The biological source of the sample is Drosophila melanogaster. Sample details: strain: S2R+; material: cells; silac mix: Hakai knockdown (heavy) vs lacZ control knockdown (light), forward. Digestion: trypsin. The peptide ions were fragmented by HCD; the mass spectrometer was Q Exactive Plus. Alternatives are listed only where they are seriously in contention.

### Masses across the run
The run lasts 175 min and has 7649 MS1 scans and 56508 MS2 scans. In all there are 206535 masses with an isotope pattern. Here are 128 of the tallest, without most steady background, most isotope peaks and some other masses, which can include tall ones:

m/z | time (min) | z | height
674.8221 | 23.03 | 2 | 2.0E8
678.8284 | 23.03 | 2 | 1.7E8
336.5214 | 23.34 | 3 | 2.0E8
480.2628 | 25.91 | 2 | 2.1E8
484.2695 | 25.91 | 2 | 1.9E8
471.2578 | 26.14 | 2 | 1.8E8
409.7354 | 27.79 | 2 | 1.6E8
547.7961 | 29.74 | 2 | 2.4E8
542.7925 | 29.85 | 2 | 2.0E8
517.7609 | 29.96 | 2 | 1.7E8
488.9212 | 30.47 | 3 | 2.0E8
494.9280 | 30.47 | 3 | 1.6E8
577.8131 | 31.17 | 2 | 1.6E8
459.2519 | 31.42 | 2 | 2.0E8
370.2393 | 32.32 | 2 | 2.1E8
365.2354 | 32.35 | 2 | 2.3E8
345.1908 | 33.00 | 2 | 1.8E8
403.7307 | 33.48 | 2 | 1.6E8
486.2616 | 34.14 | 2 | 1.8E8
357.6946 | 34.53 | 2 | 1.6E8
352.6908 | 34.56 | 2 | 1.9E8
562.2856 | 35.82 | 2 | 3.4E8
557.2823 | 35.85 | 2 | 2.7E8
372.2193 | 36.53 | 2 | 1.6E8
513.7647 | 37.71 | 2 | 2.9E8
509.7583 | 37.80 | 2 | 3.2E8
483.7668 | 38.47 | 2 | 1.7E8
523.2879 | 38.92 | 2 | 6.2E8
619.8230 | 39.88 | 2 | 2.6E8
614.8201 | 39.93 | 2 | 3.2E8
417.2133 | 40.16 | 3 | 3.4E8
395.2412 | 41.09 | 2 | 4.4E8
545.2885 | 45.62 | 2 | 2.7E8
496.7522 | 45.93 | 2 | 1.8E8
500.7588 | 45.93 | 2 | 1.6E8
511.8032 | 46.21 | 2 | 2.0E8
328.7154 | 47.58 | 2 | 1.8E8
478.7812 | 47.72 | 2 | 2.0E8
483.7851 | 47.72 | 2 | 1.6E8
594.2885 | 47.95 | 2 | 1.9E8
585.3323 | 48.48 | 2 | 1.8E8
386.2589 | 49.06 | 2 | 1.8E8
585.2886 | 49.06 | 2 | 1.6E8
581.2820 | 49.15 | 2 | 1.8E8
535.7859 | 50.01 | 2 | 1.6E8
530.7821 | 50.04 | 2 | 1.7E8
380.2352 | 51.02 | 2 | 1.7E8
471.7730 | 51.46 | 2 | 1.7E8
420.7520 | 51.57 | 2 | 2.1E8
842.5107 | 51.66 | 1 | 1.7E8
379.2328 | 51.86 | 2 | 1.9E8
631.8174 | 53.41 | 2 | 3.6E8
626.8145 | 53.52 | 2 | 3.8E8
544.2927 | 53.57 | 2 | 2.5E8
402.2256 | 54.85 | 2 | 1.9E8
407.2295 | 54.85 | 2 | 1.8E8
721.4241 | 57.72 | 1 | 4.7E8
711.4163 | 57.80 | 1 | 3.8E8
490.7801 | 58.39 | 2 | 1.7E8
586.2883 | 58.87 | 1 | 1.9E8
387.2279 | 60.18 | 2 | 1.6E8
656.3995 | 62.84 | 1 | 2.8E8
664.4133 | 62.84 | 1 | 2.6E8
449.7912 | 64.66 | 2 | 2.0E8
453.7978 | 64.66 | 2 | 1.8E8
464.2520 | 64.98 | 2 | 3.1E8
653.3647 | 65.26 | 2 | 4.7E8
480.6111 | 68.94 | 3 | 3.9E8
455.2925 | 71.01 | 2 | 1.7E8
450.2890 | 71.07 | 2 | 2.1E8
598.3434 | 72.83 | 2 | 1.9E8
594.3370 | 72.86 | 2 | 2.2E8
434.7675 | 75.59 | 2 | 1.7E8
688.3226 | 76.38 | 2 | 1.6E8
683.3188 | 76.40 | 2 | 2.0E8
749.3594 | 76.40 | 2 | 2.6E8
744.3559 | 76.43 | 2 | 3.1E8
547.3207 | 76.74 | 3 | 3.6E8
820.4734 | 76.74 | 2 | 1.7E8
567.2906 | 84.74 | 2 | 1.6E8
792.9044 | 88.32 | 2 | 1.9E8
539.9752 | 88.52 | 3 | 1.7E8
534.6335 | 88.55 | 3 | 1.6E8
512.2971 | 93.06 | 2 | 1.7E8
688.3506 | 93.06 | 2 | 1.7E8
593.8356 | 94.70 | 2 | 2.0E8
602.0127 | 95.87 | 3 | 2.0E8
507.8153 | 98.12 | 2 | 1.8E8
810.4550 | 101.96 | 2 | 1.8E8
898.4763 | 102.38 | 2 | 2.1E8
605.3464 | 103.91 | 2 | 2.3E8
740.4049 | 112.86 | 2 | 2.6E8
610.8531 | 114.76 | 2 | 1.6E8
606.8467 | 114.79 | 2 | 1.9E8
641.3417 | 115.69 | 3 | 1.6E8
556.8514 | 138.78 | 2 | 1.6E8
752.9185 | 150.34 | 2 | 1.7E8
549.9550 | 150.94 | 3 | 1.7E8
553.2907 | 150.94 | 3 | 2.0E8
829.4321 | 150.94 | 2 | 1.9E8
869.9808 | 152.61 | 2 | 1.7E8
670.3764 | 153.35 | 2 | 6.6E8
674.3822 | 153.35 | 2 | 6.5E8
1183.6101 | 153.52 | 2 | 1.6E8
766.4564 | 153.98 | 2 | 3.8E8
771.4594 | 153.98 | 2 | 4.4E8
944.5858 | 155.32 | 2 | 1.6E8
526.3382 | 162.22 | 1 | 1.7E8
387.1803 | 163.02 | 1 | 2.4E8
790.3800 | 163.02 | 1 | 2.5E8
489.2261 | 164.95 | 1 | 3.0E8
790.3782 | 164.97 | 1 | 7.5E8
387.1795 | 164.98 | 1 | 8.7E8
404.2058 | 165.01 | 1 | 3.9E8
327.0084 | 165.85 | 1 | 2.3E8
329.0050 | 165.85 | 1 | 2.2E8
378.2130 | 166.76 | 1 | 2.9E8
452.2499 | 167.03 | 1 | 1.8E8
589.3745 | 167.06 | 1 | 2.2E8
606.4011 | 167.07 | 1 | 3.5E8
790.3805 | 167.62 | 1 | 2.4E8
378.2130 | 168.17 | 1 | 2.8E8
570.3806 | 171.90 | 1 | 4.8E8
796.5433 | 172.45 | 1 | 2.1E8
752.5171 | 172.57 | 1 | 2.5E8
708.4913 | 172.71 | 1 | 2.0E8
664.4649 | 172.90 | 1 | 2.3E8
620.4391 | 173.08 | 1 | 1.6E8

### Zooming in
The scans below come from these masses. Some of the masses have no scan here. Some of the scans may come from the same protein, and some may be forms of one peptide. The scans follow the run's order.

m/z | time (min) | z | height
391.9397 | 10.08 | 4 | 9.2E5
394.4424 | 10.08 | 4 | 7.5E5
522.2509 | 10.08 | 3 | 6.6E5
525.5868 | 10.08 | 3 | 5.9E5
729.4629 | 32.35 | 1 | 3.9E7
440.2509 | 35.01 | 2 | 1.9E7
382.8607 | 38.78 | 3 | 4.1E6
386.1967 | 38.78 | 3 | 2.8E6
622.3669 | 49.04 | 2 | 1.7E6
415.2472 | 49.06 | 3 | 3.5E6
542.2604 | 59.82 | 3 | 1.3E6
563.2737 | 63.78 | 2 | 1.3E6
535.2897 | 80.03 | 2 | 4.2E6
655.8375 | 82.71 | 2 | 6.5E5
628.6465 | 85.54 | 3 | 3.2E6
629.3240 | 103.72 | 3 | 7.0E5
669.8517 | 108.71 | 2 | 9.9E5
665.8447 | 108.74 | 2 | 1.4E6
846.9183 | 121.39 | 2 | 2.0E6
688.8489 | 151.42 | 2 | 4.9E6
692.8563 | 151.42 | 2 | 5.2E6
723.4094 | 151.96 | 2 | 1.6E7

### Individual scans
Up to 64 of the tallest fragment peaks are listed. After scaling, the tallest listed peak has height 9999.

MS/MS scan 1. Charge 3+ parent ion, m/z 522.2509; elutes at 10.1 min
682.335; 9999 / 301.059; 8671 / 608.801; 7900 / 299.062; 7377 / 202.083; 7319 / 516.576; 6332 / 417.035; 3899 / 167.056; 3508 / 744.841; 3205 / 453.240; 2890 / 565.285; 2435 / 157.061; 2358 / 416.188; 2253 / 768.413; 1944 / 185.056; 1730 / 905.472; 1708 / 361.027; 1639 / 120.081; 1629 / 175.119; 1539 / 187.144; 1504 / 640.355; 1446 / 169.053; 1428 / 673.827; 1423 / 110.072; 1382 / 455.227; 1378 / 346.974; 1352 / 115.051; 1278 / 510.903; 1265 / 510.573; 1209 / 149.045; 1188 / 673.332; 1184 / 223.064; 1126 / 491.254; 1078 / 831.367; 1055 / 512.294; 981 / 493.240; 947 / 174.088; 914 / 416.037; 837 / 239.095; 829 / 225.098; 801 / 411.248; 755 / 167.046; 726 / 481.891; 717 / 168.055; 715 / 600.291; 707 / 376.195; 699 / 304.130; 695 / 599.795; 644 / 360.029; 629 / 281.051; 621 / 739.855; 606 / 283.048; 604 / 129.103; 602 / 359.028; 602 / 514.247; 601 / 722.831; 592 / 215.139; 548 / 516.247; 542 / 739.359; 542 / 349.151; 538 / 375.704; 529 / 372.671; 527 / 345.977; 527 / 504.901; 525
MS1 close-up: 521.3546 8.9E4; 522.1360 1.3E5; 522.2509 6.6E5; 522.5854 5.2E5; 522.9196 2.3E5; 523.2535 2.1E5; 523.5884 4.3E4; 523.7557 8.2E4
Suggested sequence: SNFSSHHQQTHVR
ID confidence: firm, 99%
Source protein: UDP-N-acetylglucosamine diphosphorylase (mmy, Q9Y0Z0)
Annotated peaks: 175.119 (y1) | 411.248 (y3) | 512.294 (y4) | 640.355 (y5) | 768.413 (y6) | 905.472 (y7) | 453.240 (y7++) | 565.285 (y9++) | 608.801 (y10++) | 682.335 (y11++) | 455.227 (y11+++) | 739.359 (y12++) | 493.240 (y12+++) | 202.083 (b2) | 349.151 (b3) | 375.704 (y6-H2O++) | 376.195 (y6-NH3++) | 599.795 (y10-H2O++) | 600.291 (y10-NH3++) | 673.332 (y11-H2O++) | 673.827 (y11-NH3++) | 185.056 (b2-NH3) | 174.088 (a2) | 516.247 (precursor-H2O+++) | 516.576 (precursor-NH3+++) | 225.098 (internal-SH) | 110.072 (immonium H) | 120.081 (immonium F) | 739.855 (y12++ 13C)

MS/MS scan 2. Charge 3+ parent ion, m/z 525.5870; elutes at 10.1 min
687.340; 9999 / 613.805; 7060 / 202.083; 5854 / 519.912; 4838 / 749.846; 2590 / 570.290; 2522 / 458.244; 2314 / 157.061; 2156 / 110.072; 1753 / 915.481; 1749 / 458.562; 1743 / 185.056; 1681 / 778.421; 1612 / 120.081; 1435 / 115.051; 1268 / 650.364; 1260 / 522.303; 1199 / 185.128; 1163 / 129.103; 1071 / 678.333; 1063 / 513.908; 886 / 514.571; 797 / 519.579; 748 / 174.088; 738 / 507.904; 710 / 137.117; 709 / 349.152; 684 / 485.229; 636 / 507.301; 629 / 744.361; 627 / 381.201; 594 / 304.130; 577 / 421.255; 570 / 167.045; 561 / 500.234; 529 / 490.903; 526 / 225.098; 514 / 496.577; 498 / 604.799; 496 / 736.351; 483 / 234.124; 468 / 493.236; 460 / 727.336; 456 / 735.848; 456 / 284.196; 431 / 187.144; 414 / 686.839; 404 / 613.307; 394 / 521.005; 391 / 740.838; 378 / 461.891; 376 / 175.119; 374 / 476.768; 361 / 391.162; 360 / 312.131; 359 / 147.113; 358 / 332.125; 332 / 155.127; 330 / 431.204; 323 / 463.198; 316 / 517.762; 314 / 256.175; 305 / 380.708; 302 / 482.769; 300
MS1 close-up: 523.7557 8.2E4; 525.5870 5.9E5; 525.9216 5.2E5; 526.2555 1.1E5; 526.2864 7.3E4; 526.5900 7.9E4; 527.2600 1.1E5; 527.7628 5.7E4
Against scan 1, the neutral mass is about 10.01 Da heavier. Shared peaks include that scan's b2 and b3. Moved by the same mass: that scan's y1 to 185.128, y3 to 421.255, y4 to 522.303, y5 to 650.364, y6 to 778.421.
Suggested sequence: SNFSSHHQQTHVR[Label:13C(6)15N(4)]
ID confidence: firm, 99%
Source protein: UDP-N-acetylglucosamine diphosphorylase (mmy, Q9Y0Z0)
Annotated peaks: 185.128 (y1) | 284.196 (y2) | 421.255 (y3) | 522.303 (y4) | 650.364 (y5) | 778.421 (y6) | 915.481 (y7) | 458.244 (y7++) | 570.290 (y9++) | 613.805 (y10++) | 687.340 (y11++) | 458.562 (y11+++) | 744.361 (y12++) | 496.577 (y12+++) | 202.083 (b2) | 349.152 (b3) | 463.198 (b8++) | 380.708 (y6-H2O++) | 381.201 (y6-NH3++) | 604.799 (y10-H2O++) | 678.333 (y11-H2O++) | 735.848 (y12-NH3++) | 185.056 (b2-NH3) | 332.125 (b3-NH3) | 174.088 (a2) | 519.579 (precursor-H2O+++) | 519.912 (precursor-NH3+++) | 225.098 (internal-SH) | 312.131 (internal-SSH) | 110.072 (immonium H) | 120.081 (immonium F) | 736.351 (y12-NH3++ 13C)

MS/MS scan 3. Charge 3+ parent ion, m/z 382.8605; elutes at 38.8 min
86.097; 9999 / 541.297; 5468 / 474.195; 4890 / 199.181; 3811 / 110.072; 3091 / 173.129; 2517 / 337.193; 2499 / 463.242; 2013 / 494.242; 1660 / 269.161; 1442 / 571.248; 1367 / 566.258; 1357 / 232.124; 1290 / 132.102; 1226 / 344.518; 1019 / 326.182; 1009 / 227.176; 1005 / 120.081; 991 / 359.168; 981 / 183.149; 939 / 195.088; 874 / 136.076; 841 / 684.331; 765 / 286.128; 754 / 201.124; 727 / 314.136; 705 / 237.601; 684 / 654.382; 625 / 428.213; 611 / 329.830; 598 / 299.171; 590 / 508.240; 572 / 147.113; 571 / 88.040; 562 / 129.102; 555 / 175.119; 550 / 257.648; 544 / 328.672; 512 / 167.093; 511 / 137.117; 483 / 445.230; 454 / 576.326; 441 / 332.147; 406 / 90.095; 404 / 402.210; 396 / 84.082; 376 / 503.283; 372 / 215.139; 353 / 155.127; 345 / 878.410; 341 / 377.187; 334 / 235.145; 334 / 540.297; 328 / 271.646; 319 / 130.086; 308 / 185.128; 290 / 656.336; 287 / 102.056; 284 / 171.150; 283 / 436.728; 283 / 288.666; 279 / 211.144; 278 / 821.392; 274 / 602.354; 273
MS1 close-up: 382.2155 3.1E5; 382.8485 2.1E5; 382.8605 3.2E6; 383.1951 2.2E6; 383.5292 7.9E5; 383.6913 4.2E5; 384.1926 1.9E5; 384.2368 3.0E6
Suggested sequence: DSRDPLHGHL
ID confidence: firm, 99%
Source protein: UDP-N-acetylglucosamine diphosphorylase (mmy, Q9Y0Z0)
Annotated peaks: 132.102 (y1) | 269.161 (y2) | 326.182 (y3) | 463.242 (y4) | 232.124 (y4++) | 576.326 (y5) | 288.666 (y5++) | 337.193 (y6++) | 344.518 (y9+++) | 359.168 (b3) | 474.195 (b4) | 237.601 (b4++) | 571.248 (b5) | 286.128 (b5++) | 684.331 (b6) | 821.392 (b7) | 878.410 (b8) | 508.240 (b9++) | 445.230 (y4-H2O) | 88.040 (a1) | 656.336 (a6) | 377.187 (precursor-NH3+++) | 167.093 (internal-HG-CO) | 183.149 (internal-PL-CO) | 195.088 (internal-HG) | 211.144 (internal-PL) | 332.147 (internal-HGH) | 86.097 (immonium L/I) | 110.072 (immonium H)

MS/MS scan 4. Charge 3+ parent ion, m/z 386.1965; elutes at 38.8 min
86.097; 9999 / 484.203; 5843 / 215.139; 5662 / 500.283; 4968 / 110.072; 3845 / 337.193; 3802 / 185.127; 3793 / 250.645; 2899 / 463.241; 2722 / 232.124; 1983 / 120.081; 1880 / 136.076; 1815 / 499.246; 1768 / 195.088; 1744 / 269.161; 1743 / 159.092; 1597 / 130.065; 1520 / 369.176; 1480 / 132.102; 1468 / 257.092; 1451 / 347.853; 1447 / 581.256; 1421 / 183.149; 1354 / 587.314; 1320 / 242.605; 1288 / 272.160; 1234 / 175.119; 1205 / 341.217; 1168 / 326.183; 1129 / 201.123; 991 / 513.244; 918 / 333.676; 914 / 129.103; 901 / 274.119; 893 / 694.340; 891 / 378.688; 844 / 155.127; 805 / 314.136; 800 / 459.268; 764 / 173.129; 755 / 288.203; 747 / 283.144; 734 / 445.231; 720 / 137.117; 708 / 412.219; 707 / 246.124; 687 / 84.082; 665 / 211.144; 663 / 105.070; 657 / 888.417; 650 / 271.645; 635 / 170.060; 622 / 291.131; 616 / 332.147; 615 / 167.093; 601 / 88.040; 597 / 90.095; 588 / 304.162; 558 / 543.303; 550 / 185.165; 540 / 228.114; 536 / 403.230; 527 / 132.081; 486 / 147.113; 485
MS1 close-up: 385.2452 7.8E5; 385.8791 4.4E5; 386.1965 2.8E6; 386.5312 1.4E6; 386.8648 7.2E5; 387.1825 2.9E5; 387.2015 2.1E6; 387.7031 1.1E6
Relative to scan 3, the neutral mass is about 10.01 Da heavier. The peaks in common include that scan's y1, y2, y3, y4, y4++ and y6++. Moved by the same mass, divided by the ion's charge: scan 3's b3 to 369.176, b4 to 484.203, b4++ to 242.605, b5 to 581.256, b5++ to 291.131.
Suggested sequence: DSR[Label:13C(6)15N(4)]DPLHGHL
ID confidence: firm, 99%
Source protein: UDP-N-acetylglucosamine diphosphorylase (mmy, Q9Y0Z0)
Annotated peaks: 132.102 (y1) | 269.161 (y2) | 326.183 (y3) | 463.241 (y4) | 232.124 (y4++) | 337.193 (y6++) | 347.853 (y9+++) | 369.176 (b3) | 484.203 (b4) | 242.605 (b4++) | 581.256 (b5) | 291.131 (b5++) | 694.340 (b6) | 888.417 (b8) | 513.244 (b9++) | 445.231 (y4-H2O) | 88.040 (a1) | 167.093 (internal-HG-CO) | 183.149 (internal-PL-CO) | 195.088 (internal-HG) | 211.144 (internal-PL) | 332.147 (internal-HGH) | 86.097 (immonium L/I) | 110.072 (immonium H)

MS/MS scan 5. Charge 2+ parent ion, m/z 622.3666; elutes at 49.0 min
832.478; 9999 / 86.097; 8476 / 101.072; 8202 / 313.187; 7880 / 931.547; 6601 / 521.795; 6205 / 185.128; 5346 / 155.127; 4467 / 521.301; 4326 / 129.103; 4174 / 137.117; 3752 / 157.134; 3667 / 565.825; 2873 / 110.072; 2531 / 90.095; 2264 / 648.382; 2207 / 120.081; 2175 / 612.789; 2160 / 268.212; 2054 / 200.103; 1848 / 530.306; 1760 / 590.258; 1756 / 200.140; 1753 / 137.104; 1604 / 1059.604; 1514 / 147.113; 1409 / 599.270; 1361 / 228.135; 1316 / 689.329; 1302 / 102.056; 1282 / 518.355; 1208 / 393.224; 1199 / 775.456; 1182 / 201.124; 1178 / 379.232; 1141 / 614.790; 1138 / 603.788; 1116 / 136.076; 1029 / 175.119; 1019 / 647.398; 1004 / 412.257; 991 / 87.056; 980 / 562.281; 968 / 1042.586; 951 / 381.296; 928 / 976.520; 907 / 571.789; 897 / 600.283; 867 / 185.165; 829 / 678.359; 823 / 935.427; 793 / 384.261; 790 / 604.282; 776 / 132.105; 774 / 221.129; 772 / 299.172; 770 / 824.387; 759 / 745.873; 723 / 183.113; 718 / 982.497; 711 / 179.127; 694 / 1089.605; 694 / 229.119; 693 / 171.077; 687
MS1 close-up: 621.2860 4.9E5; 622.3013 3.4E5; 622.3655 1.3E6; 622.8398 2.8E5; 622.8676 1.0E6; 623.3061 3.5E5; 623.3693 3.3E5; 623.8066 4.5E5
Suggested sequence: LAQVGQEHLLK[Label:13C(6)15N(2)]
ID confidence: firm, 99%
Source protein: UDP-N-acetylglucosamine diphosphorylase (mmy, Q9Y0Z0)
Annotated peaks: 155.127 (y1) | 268.212 (y2) | 381.296 (y3) | 518.355 (y4) | 647.398 (y5) | 775.456 (y6) | 832.478 (y7) | 931.547 (y8) | 1059.604 (y9) | 530.306 (y9++) | 565.825 (y10++) | 185.128 (b2) | 313.187 (b3) | 412.257 (b4) | 976.520 (b9) | 1089.605 (b10) | 137.117 (y1-H2O) | 1042.586 (y9-NH3) | 521.301 (y9-H2O++) | 521.795 (y9-NH3++) | 157.134 (a2) | 384.261 (a4) | 200.103 (internal-AQ) | 200.140 (internal-QV-CO) | 228.135 (internal-QV) | 299.172 (internal-AQV) | 86.097 (immonium L/I) | 101.072 (immonium Q) | 102.056 (immonium E) | 110.072 (immonium H)

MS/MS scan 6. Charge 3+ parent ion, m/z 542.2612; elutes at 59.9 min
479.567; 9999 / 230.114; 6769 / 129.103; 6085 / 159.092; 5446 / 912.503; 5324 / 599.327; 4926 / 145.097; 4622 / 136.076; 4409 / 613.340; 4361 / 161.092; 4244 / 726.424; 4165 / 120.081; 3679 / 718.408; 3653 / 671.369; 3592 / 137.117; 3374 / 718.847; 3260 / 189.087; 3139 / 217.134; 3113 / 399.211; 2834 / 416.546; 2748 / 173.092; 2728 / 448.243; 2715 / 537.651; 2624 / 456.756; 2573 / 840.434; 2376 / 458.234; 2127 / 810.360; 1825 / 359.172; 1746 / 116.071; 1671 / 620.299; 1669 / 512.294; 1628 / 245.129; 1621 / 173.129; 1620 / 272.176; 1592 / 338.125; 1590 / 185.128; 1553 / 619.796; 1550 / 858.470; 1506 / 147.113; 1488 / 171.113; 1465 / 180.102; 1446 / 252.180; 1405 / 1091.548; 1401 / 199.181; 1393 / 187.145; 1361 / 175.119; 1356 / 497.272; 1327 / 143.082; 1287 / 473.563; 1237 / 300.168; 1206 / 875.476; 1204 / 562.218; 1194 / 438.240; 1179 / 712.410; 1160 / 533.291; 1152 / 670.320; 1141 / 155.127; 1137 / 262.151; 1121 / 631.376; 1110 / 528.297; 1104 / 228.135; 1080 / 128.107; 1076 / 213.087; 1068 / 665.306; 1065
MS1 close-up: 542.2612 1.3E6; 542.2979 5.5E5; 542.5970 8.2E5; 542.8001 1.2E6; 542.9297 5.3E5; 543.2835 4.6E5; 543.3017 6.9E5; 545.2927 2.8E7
Suggested sequence: TSPTM[Oxidation]TDYLSLHSR
ID confidence: firm, 99%
Source protein: UDP-N-acetylglucosamine diphosphorylase (mmy, Q9Y0Z0)
Annotated peaks: 175.119 (y1) | 262.151 (y2) | 399.211 (y3) | 512.294 (y4) | 599.327 (y5) | 300.168 (y5++) | 712.410 (y6) | 875.476 (y7) | 438.240 (y7++) | 1091.548 (y9) | 619.796 (y10++) | 670.320 (y11++) | 718.847 (y12++) | 479.567 (y12+++) | 189.087 (b2) | 161.092 (a2) | 562.218 (internal-PTM[Oxidation]TD) | 136.076 (immonium Y) | 620.299 (y10++ 13C)

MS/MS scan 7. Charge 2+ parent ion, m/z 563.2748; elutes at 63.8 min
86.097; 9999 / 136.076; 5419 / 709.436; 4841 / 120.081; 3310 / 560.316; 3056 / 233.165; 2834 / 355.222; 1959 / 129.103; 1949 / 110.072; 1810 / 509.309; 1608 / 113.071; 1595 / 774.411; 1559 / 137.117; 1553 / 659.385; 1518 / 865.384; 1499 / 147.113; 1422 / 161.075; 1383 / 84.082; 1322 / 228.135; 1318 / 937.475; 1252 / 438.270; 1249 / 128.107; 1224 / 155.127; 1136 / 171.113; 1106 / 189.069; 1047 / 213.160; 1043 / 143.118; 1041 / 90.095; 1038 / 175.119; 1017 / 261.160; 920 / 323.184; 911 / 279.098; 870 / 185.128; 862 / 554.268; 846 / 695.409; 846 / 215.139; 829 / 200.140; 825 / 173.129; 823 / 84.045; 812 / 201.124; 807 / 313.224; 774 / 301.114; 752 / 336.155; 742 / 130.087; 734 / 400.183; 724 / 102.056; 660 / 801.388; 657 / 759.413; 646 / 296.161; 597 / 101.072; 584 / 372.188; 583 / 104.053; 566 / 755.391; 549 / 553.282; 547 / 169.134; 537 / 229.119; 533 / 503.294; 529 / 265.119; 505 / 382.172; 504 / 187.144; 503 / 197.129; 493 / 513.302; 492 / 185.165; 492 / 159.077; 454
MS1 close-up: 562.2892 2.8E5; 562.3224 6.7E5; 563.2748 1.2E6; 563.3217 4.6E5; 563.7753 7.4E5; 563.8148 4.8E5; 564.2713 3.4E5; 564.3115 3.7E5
Suggested sequence: GMYDVGLQSR
ID confidence: firm, 99%
Source protein: UDP-N-acetylglucosamine diphosphorylase (mmy, Q9Y0Z0)
Annotated peaks: 175.119 (y1) | 503.294 (y4) | 560.316 (y5) | 659.385 (y6) | 774.411 (y7) | 937.475 (y8) | 189.069 (b2) | 161.075 (a2) | 554.268 (precursor-H2O++) | 84.045 (immonium Q-NH3) | 86.097 (immonium L/I) | 101.072 (immonium Q) | 104.053 (immonium M) | 136.076 (immonium Y)

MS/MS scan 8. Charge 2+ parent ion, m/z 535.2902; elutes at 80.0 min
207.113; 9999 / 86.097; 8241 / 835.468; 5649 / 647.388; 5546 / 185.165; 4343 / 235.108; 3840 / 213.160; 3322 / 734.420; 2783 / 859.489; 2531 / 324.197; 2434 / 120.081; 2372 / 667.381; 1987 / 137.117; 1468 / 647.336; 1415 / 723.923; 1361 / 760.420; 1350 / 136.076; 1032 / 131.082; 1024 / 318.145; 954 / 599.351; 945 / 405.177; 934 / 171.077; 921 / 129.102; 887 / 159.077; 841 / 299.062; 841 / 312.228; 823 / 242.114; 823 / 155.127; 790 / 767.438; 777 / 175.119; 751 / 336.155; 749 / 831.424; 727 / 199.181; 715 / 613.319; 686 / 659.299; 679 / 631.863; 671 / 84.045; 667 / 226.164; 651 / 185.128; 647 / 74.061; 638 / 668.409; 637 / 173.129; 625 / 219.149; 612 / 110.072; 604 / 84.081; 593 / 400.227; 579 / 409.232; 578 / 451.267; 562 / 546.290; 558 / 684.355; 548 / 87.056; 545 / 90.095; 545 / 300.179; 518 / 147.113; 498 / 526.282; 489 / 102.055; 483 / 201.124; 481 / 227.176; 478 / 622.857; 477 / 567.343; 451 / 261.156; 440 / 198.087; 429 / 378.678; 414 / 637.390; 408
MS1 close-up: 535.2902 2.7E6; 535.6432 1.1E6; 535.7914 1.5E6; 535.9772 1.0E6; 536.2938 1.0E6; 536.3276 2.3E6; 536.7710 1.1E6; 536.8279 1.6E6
Suggested sequence: SFTSPVYLR
ID confidence: firm, 99%
Source protein: UDP-N-acetylglucosamine diphosphorylase (mmy, Q9Y0Z0)
Annotated peaks: 175.119 (y1) | 451.267 (y3) | 647.388 (y5) | 324.197 (y5++) | 734.420 (y6) | 835.468 (y7) | 235.108 (b2) | 336.155 (b3) | 409.232 (y7-H2O++) | 318.145 (b3-H2O) | 405.177 (b4-H2O) | 207.113 (a2) | 526.282 (precursor-H2O++) | 74.061 (immonium T) | 86.097 (immonium L/I) | 120.081 (immonium F) | 136.076 (immonium Y)

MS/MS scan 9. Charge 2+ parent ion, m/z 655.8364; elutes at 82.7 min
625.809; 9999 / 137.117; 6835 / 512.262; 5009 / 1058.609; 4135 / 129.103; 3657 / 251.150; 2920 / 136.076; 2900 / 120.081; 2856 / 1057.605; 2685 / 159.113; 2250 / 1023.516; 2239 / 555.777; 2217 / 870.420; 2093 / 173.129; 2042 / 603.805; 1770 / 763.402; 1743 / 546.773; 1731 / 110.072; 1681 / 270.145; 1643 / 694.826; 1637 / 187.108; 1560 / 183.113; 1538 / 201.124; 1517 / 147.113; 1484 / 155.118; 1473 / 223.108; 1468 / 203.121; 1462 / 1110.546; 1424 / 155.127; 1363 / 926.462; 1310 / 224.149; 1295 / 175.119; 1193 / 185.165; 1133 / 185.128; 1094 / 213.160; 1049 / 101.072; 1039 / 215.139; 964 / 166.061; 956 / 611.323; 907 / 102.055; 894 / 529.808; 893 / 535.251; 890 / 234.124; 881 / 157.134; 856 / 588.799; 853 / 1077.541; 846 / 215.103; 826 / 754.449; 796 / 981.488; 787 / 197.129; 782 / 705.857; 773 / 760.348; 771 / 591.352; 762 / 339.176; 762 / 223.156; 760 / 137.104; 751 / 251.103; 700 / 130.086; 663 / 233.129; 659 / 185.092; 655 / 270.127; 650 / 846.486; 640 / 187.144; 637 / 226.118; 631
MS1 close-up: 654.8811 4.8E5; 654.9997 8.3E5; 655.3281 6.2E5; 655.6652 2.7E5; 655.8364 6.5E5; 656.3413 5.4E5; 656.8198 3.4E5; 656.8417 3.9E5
Suggested sequence: VTSPYGDSPIFK
ID confidence: firm, 99%
Source protein: Nuclear pore complex protein Nup98-Nup96 (Nup98-96, Q9VCH5)
Annotated peaks: 147.113 (y1) | 591.352 (y5) | 763.402 (y7) | 926.462 (y8) | 1023.516 (y9) | 512.262 (y9++) | 1110.546 (y10) | 555.777 (y10++) | 201.124 (b2) | 129.103 (y1-H2O) | 130.086 (y1-NH3) | 546.773 (y10-H2O++) | 183.113 (b2-H2O) | 270.145 (b3-H2O) | 173.129 (a2) | 120.081 (immonium F) | 136.076 (immonium Y)

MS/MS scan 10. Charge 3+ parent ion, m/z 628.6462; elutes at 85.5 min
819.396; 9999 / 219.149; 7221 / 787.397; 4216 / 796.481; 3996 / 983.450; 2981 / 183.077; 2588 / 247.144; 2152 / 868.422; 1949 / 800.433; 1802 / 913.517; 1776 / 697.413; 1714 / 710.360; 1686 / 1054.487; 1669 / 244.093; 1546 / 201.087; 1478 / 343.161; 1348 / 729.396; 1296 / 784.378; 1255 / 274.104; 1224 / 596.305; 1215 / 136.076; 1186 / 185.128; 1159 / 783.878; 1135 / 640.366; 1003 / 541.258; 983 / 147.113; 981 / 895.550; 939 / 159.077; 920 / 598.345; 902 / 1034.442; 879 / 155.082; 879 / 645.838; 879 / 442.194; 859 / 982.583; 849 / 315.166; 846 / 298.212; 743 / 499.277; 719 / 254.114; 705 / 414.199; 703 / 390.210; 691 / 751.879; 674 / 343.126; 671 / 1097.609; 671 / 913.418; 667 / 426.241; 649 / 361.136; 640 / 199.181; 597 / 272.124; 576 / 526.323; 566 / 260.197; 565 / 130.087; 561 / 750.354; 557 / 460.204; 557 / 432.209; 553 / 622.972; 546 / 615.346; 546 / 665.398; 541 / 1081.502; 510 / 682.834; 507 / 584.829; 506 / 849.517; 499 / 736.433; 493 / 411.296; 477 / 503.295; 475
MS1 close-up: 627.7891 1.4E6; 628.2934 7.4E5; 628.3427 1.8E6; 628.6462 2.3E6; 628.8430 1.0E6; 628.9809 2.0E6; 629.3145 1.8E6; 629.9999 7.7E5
Suggested sequence: FVAM[Oxidation]EVPRDEEFSALK
ID confidence: good, 90%
Source protein: UDP-N-acetylglucosamine diphosphorylase (mmy, Q9Y0Z0)
Annotated peaks: 147.113 (y1) | 260.197 (y2) | 596.305 (y10++) | 645.838 (y11++) | 710.360 (y12++) | 783.878 (y13++) | 819.396 (y14++) | 247.144 (b2) | 130.087 (y1-NH3) | 751.879 (y13-CH4SO++) | 787.397 (y14-CH4SO++) | 219.149 (a2) | 622.972 (precursor-NH3+++) | 784.378 (y13++ 13C)

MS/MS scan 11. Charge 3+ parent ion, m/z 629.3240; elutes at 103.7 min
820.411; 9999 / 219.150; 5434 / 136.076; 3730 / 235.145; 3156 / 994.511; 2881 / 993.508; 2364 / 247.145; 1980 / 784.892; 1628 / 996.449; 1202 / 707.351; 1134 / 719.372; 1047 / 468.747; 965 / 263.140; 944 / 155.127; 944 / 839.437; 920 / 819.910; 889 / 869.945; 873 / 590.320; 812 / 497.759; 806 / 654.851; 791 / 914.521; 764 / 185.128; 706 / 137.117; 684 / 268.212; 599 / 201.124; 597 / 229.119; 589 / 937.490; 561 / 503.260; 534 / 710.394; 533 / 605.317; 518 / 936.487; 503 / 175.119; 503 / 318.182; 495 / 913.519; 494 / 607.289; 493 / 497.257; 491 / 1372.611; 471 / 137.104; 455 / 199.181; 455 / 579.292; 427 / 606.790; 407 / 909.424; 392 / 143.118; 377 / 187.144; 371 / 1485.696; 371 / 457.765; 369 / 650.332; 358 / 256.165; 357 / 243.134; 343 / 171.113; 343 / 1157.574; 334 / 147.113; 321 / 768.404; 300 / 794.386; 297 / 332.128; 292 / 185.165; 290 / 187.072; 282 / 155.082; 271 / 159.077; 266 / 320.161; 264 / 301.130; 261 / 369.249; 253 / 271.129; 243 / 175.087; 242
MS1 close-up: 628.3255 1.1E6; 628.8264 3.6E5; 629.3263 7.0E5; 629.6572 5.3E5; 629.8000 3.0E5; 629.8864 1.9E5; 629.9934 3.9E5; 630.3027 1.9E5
Compared with scan 10, this peptide measures about 2.03 Da heavier. The peaks in common include scan 10's b2. Moved by the same mass, divided by the ion's charge: that scan's y13++ to 784.892, y14++ to 820.411.
Suggested sequence: FVAMEVPR[Label:13C(6)15N(4)]DEEFSALK[Label:13C(6)15N(2)]
ID confidence: firm, 99%
Source protein: UDP-N-acetylglucosamine diphosphorylase (mmy, Q9Y0Z0)
Annotated peaks: 155.127 (y1) | 268.212 (y2) | 605.317 (y10++) | 654.851 (y11++) | 719.372 (y12++) | 784.892 (y13++) | 820.411 (y14++) | 869.945 (y15++) | 247.145 (b2) | 318.182 (b3) | 137.117 (y1-H2O) | 219.150 (a2) | 332.128 (internal-AME)

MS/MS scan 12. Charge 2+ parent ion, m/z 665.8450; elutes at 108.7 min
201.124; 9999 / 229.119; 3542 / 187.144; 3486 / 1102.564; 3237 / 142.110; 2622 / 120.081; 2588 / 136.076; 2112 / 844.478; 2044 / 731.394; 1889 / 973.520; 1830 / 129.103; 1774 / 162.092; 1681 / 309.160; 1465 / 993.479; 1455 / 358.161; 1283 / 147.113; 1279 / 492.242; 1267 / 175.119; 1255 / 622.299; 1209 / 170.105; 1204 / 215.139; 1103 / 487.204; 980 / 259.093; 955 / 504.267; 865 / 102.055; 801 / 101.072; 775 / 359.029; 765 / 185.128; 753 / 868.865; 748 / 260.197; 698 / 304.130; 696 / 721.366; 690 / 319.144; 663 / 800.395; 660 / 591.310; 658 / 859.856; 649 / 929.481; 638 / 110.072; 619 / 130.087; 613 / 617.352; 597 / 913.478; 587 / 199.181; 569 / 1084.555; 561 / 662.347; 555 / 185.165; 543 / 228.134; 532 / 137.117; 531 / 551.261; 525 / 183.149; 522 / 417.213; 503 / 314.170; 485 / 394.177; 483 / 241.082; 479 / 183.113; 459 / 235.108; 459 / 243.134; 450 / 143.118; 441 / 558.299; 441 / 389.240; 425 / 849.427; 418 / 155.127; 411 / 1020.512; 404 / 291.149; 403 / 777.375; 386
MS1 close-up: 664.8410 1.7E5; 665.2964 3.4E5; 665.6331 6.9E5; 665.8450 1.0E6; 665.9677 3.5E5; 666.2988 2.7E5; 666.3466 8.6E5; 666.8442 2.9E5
Suggested sequence: DIEELNLDEIK
ID confidence: firm, 99%
Source protein: UDP-N-acetylglucosamine diphosphorylase (mmy, Q9Y0Z0)
Annotated peaks: 147.113 (y1) | 260.197 (y2) | 389.240 (y3) | 504.267 (y4) | 617.352 (y5) | 731.394 (y6) | 844.478 (y7) | 973.520 (y8) | 1102.564 (y9) | 229.119 (b2) | 358.161 (b3) | 487.204 (b4) | 129.103 (y1-H2O) | 130.087 (y1-NH3) | 1084.555 (y9-H2O) | 201.124 (a2) | 215.139 (internal-IE-CO) | 228.134 (internal-LN) | 241.082 (internal-EE-H2O) | 243.134 (internal-IE) | 259.093 (internal-EE) | 102.055 (immonium E)

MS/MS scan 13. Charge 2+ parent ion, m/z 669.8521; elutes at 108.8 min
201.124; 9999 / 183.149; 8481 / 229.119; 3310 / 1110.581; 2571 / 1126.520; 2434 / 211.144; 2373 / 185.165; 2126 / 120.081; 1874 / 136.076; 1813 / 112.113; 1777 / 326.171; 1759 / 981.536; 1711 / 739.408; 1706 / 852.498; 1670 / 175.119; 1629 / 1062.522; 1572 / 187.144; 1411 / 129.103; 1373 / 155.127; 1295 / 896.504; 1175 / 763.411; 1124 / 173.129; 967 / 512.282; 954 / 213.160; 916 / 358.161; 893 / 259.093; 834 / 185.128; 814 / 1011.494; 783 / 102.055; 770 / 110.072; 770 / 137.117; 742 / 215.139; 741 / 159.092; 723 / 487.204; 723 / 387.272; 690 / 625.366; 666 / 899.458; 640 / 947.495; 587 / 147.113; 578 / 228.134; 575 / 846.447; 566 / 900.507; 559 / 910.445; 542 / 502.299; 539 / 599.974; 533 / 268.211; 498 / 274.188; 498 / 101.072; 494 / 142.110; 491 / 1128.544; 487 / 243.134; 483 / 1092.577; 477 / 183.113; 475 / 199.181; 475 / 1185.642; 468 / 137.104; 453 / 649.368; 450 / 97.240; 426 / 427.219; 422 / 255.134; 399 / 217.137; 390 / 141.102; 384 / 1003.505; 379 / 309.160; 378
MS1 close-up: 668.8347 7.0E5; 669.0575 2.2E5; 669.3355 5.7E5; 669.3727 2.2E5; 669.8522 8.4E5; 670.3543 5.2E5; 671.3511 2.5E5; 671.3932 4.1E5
Against scan 12, the neutral mass is about 8.01 Da heavier. Shared peaks include that scan's b2, b3 and b4. Shifted by that mass: that scan's y1 to 155.127, y2 to 268.211, y4 to 512.282, y5 to 625.366, y6 to 739.408.
Suggested sequence: DIEELNLDEIK[Label:13C(6)15N(2)]
ID confidence: firm, 99%
Source protein: UDP-N-acetylglucosamine diphosphorylase (mmy, Q9Y0Z0)
Annotated peaks: 155.127 (y1) | 268.211 (y2) | 512.282 (y4) | 625.366 (y5) | 739.408 (y6) | 852.498 (y7) | 981.536 (y8) | 1110.581 (y9) | 229.119 (b2) | 358.161 (b3) | 487.204 (b4) | 137.117 (y1-H2O) | 1092.577 (y9-H2O) | 201.124 (a2) | 102.055 (immonium E)

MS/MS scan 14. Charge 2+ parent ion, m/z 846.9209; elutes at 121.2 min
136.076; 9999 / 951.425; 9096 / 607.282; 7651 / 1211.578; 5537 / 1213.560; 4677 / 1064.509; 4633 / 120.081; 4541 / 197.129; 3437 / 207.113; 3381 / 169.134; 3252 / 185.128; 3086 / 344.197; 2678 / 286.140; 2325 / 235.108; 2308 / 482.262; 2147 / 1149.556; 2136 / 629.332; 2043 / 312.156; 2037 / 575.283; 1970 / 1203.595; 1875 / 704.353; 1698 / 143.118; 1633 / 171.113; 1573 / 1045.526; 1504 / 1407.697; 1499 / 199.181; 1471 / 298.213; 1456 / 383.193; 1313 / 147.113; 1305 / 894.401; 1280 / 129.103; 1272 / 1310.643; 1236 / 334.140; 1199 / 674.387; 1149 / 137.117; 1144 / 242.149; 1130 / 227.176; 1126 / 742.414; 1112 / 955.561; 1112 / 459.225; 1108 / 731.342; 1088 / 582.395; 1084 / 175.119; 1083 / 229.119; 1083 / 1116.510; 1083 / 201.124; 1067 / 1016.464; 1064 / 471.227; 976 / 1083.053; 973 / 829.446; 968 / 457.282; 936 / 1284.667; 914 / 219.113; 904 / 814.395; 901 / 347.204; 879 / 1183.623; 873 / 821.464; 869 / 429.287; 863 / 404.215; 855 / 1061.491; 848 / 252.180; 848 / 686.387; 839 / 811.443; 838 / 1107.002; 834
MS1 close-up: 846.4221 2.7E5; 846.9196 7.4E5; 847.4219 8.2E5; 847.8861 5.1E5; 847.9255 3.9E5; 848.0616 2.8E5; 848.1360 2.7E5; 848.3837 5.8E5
Suggested sequence: VADPVFIGYC[Nethylmaleimide]VQEK
ID confidence: firm, 99%
Source protein: UDP-N-acetylglucosamine diphosphorylase (mmy, Q9Y0Z0)
Annotated peaks: 147.113 (y1) | 404.215 (y3) | 731.342 (y5) | 894.401 (y6) | 951.425 (y7) | 1064.509 (y8) | 1211.578 (y9) | 1310.643 (y10) | 1407.697 (y11) | 704.353 (y11++) | 171.113 (b2) | 286.140 (b3) | 383.193 (b4) | 482.262 (b5) | 629.332 (b6) | 742.414 (b7) | 129.103 (y1-H2O) | 143.118 (a2) | 169.134 (internal-PV-CO) | 197.129 (internal-PV) | 312.156 (internal-DPV) | 344.197 (internal-PVF) | 457.282 (internal-PVFI) | 459.225 (internal-DPVF) | 120.081 (immonium F) | 136.076 (immonium Y)

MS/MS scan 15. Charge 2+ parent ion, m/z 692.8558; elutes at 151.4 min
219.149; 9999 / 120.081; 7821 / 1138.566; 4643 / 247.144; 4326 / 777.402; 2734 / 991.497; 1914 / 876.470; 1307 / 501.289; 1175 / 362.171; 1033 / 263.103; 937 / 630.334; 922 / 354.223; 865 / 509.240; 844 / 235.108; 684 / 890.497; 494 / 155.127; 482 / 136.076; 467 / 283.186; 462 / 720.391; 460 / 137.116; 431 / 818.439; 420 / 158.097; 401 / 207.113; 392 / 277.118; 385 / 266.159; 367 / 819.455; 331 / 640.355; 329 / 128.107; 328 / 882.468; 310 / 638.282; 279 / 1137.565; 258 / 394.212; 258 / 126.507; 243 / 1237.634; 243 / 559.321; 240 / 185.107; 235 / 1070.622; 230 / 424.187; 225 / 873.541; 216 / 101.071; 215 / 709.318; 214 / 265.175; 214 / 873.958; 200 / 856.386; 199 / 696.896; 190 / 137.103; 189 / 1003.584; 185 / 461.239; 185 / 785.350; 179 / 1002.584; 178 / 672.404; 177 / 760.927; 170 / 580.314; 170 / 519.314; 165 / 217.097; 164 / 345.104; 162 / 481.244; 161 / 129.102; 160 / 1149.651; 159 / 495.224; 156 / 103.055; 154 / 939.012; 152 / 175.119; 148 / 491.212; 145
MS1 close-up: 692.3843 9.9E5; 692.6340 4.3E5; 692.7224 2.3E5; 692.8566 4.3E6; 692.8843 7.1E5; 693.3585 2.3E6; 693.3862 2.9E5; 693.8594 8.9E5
Suggested sequence: FVFDVFEFAQK[Label:13C(6)15N(2)]
ID confidence: firm, 99%
Source protein: UDP-N-acetylglucosamine diphosphorylase (mmy, Q9Y0Z0)
Annotated peaks: 155.127 (y1) | 283.186 (y2) | 354.223 (y3) | 501.289 (y4) | 630.334 (y5) | 777.402 (y6) | 876.470 (y7) | 991.497 (y8) | 1138.566 (y9) | 1237.634 (y10) | 247.144 (b2) | 394.212 (b3) | 509.240 (b4) | 137.116 (y1-H2O) | 265.175 (y2-H2O) | 266.159 (y2-NH3) | 219.149 (a2) | 481.244 (a4) | 235.108 (internal-FD-CO) | 263.103 (internal-FD) | 277.118 (internal-FE) | 362.171 (internal-VFD) | 424.187 (internal-FEF) | 461.239 (internal-VFDV) | 491.212 (internal-DVFE) | 495.224 (internal-FEFA) | 101.071 (immonium Q) | 120.081 (immonium F)

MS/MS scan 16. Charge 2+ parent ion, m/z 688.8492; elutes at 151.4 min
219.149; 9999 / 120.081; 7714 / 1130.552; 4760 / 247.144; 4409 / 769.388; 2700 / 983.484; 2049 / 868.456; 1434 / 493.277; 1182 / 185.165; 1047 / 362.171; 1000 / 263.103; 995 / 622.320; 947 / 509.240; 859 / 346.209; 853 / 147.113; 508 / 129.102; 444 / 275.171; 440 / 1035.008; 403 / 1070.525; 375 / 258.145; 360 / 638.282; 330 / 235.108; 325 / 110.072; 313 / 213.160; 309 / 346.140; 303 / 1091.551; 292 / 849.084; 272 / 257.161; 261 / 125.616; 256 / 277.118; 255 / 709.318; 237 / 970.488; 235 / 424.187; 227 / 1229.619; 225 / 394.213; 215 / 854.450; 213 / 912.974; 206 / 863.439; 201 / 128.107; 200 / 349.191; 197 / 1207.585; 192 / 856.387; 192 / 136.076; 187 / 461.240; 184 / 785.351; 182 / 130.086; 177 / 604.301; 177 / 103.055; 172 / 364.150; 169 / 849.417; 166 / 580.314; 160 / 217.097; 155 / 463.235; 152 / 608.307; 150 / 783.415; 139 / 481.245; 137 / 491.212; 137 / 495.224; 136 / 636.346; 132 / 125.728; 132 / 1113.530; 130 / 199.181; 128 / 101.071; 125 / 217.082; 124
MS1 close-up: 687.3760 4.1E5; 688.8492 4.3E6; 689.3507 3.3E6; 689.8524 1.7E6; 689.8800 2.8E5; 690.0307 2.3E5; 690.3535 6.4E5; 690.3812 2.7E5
Compared with scan 15, this peptide measures about 8.01 Da lighter. The peaks in common include that scan's b2, b3 and b4. Shifted by that mass: that scan's y1 to 147.113, y2 to 275.171, y3 to 346.209, y4 to 493.277, y5 to 622.320.
Suggested sequence: FVFDVFEFAQK
ID confidence: firm, 99%
Source protein: UDP-N-acetylglucosamine diphosphorylase (mmy, Q9Y0Z0)
Annotated peaks: 147.113 (y1) | 275.171 (y2) | 346.209 (y3) | 493.277 (y4) | 622.320 (y5) | 769.388 (y6) | 868.456 (y7) | 983.484 (y8) | 1130.552 (y9) | 1229.619 (y10) | 247.144 (b2) | 394.213 (b3) | 509.240 (b4) | 608.307 (b5) | 129.102 (y1-H2O) | 130.086 (y1-NH3) | 257.161 (y2-H2O) | 258.145 (y2-NH3) | 1113.530 (y9-NH3) | 219.149 (a2) | 481.245 (a4) | 580.314 (a5) | 235.108 (internal-FD-CO) | 263.103 (internal-FD) | 277.118 (internal-FE) | 362.171 (internal-VFD) | 424.187 (internal-FEF) | 461.240 (internal-VFDV) | 491.212 (internal-DVFE) | 495.224 (internal-FEFA) | 101.071 (immonium Q) | 120.081 (immonium F)

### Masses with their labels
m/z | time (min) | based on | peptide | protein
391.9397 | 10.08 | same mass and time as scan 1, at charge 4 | SNFSSHHQQTHVR | mmy
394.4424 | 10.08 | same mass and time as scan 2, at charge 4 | SNFSSHHQQTHVR[Label:13C(6)15N(4)] | mmy
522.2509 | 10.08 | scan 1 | SNFSSHHQQTHVR | mmy
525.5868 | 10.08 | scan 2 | SNFSSHHQQTHVR[Label:13C(6)15N(4)] | mmy
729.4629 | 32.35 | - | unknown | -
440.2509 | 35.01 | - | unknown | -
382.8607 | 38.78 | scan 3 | DSRDPLHGHL | mmy
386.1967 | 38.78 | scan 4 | DSR[Label:13C(6)15N(4)]DPLHGHL | mmy
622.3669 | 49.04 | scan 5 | LAQVGQEHLLK[Label:13C(6)15N(2)] | mmy
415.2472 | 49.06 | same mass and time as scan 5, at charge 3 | LAQVGQEHLLK[Label:13C(6)15N(2)] | mmy
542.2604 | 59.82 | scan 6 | TSPTM[Oxidation]TDYLSLHSR | mmy
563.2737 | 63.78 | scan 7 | GMYDVGLQSR | mmy
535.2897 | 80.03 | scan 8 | SFTSPVYLR | mmy
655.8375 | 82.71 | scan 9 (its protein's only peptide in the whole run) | VTSPYGDSPIFK | Nup98-96 (rests on one peptide)
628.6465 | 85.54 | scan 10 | FVAM[Oxidation]EVPRDEEFSALK | mmy
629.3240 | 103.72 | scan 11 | FVAMEVPR[Label:13C(6)15N(4)]DEEFSALK[Label:13C(6)15N(2)] | mmy
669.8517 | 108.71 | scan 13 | DIEELNLDEIK[Label:13C(6)15N(2)] | mmy
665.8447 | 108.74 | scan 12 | DIEELNLDEIK | mmy
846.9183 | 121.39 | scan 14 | VADPVFIGYC[Nethylmaleimide]VQEK | mmy
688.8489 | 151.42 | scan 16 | FVFDVFEFAQK | mmy
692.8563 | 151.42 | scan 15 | FVFDVFEFAQK[Label:13C(6)15N(2)] | mmy
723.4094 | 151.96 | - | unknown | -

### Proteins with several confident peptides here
- Scans 1, 2, 3, 4, 5, 6, 7, 8, 10, 11, 12, 13, 14, 15 and 16: 10 peptides of UDP-N-acetylglucosamine diphosphorylase (mmy, Q9Y0Z0). These scans cover residues 4-16, 34-58, 74-84, 160-169, 296-309, 418-444 and 502-520 of its 520 residues.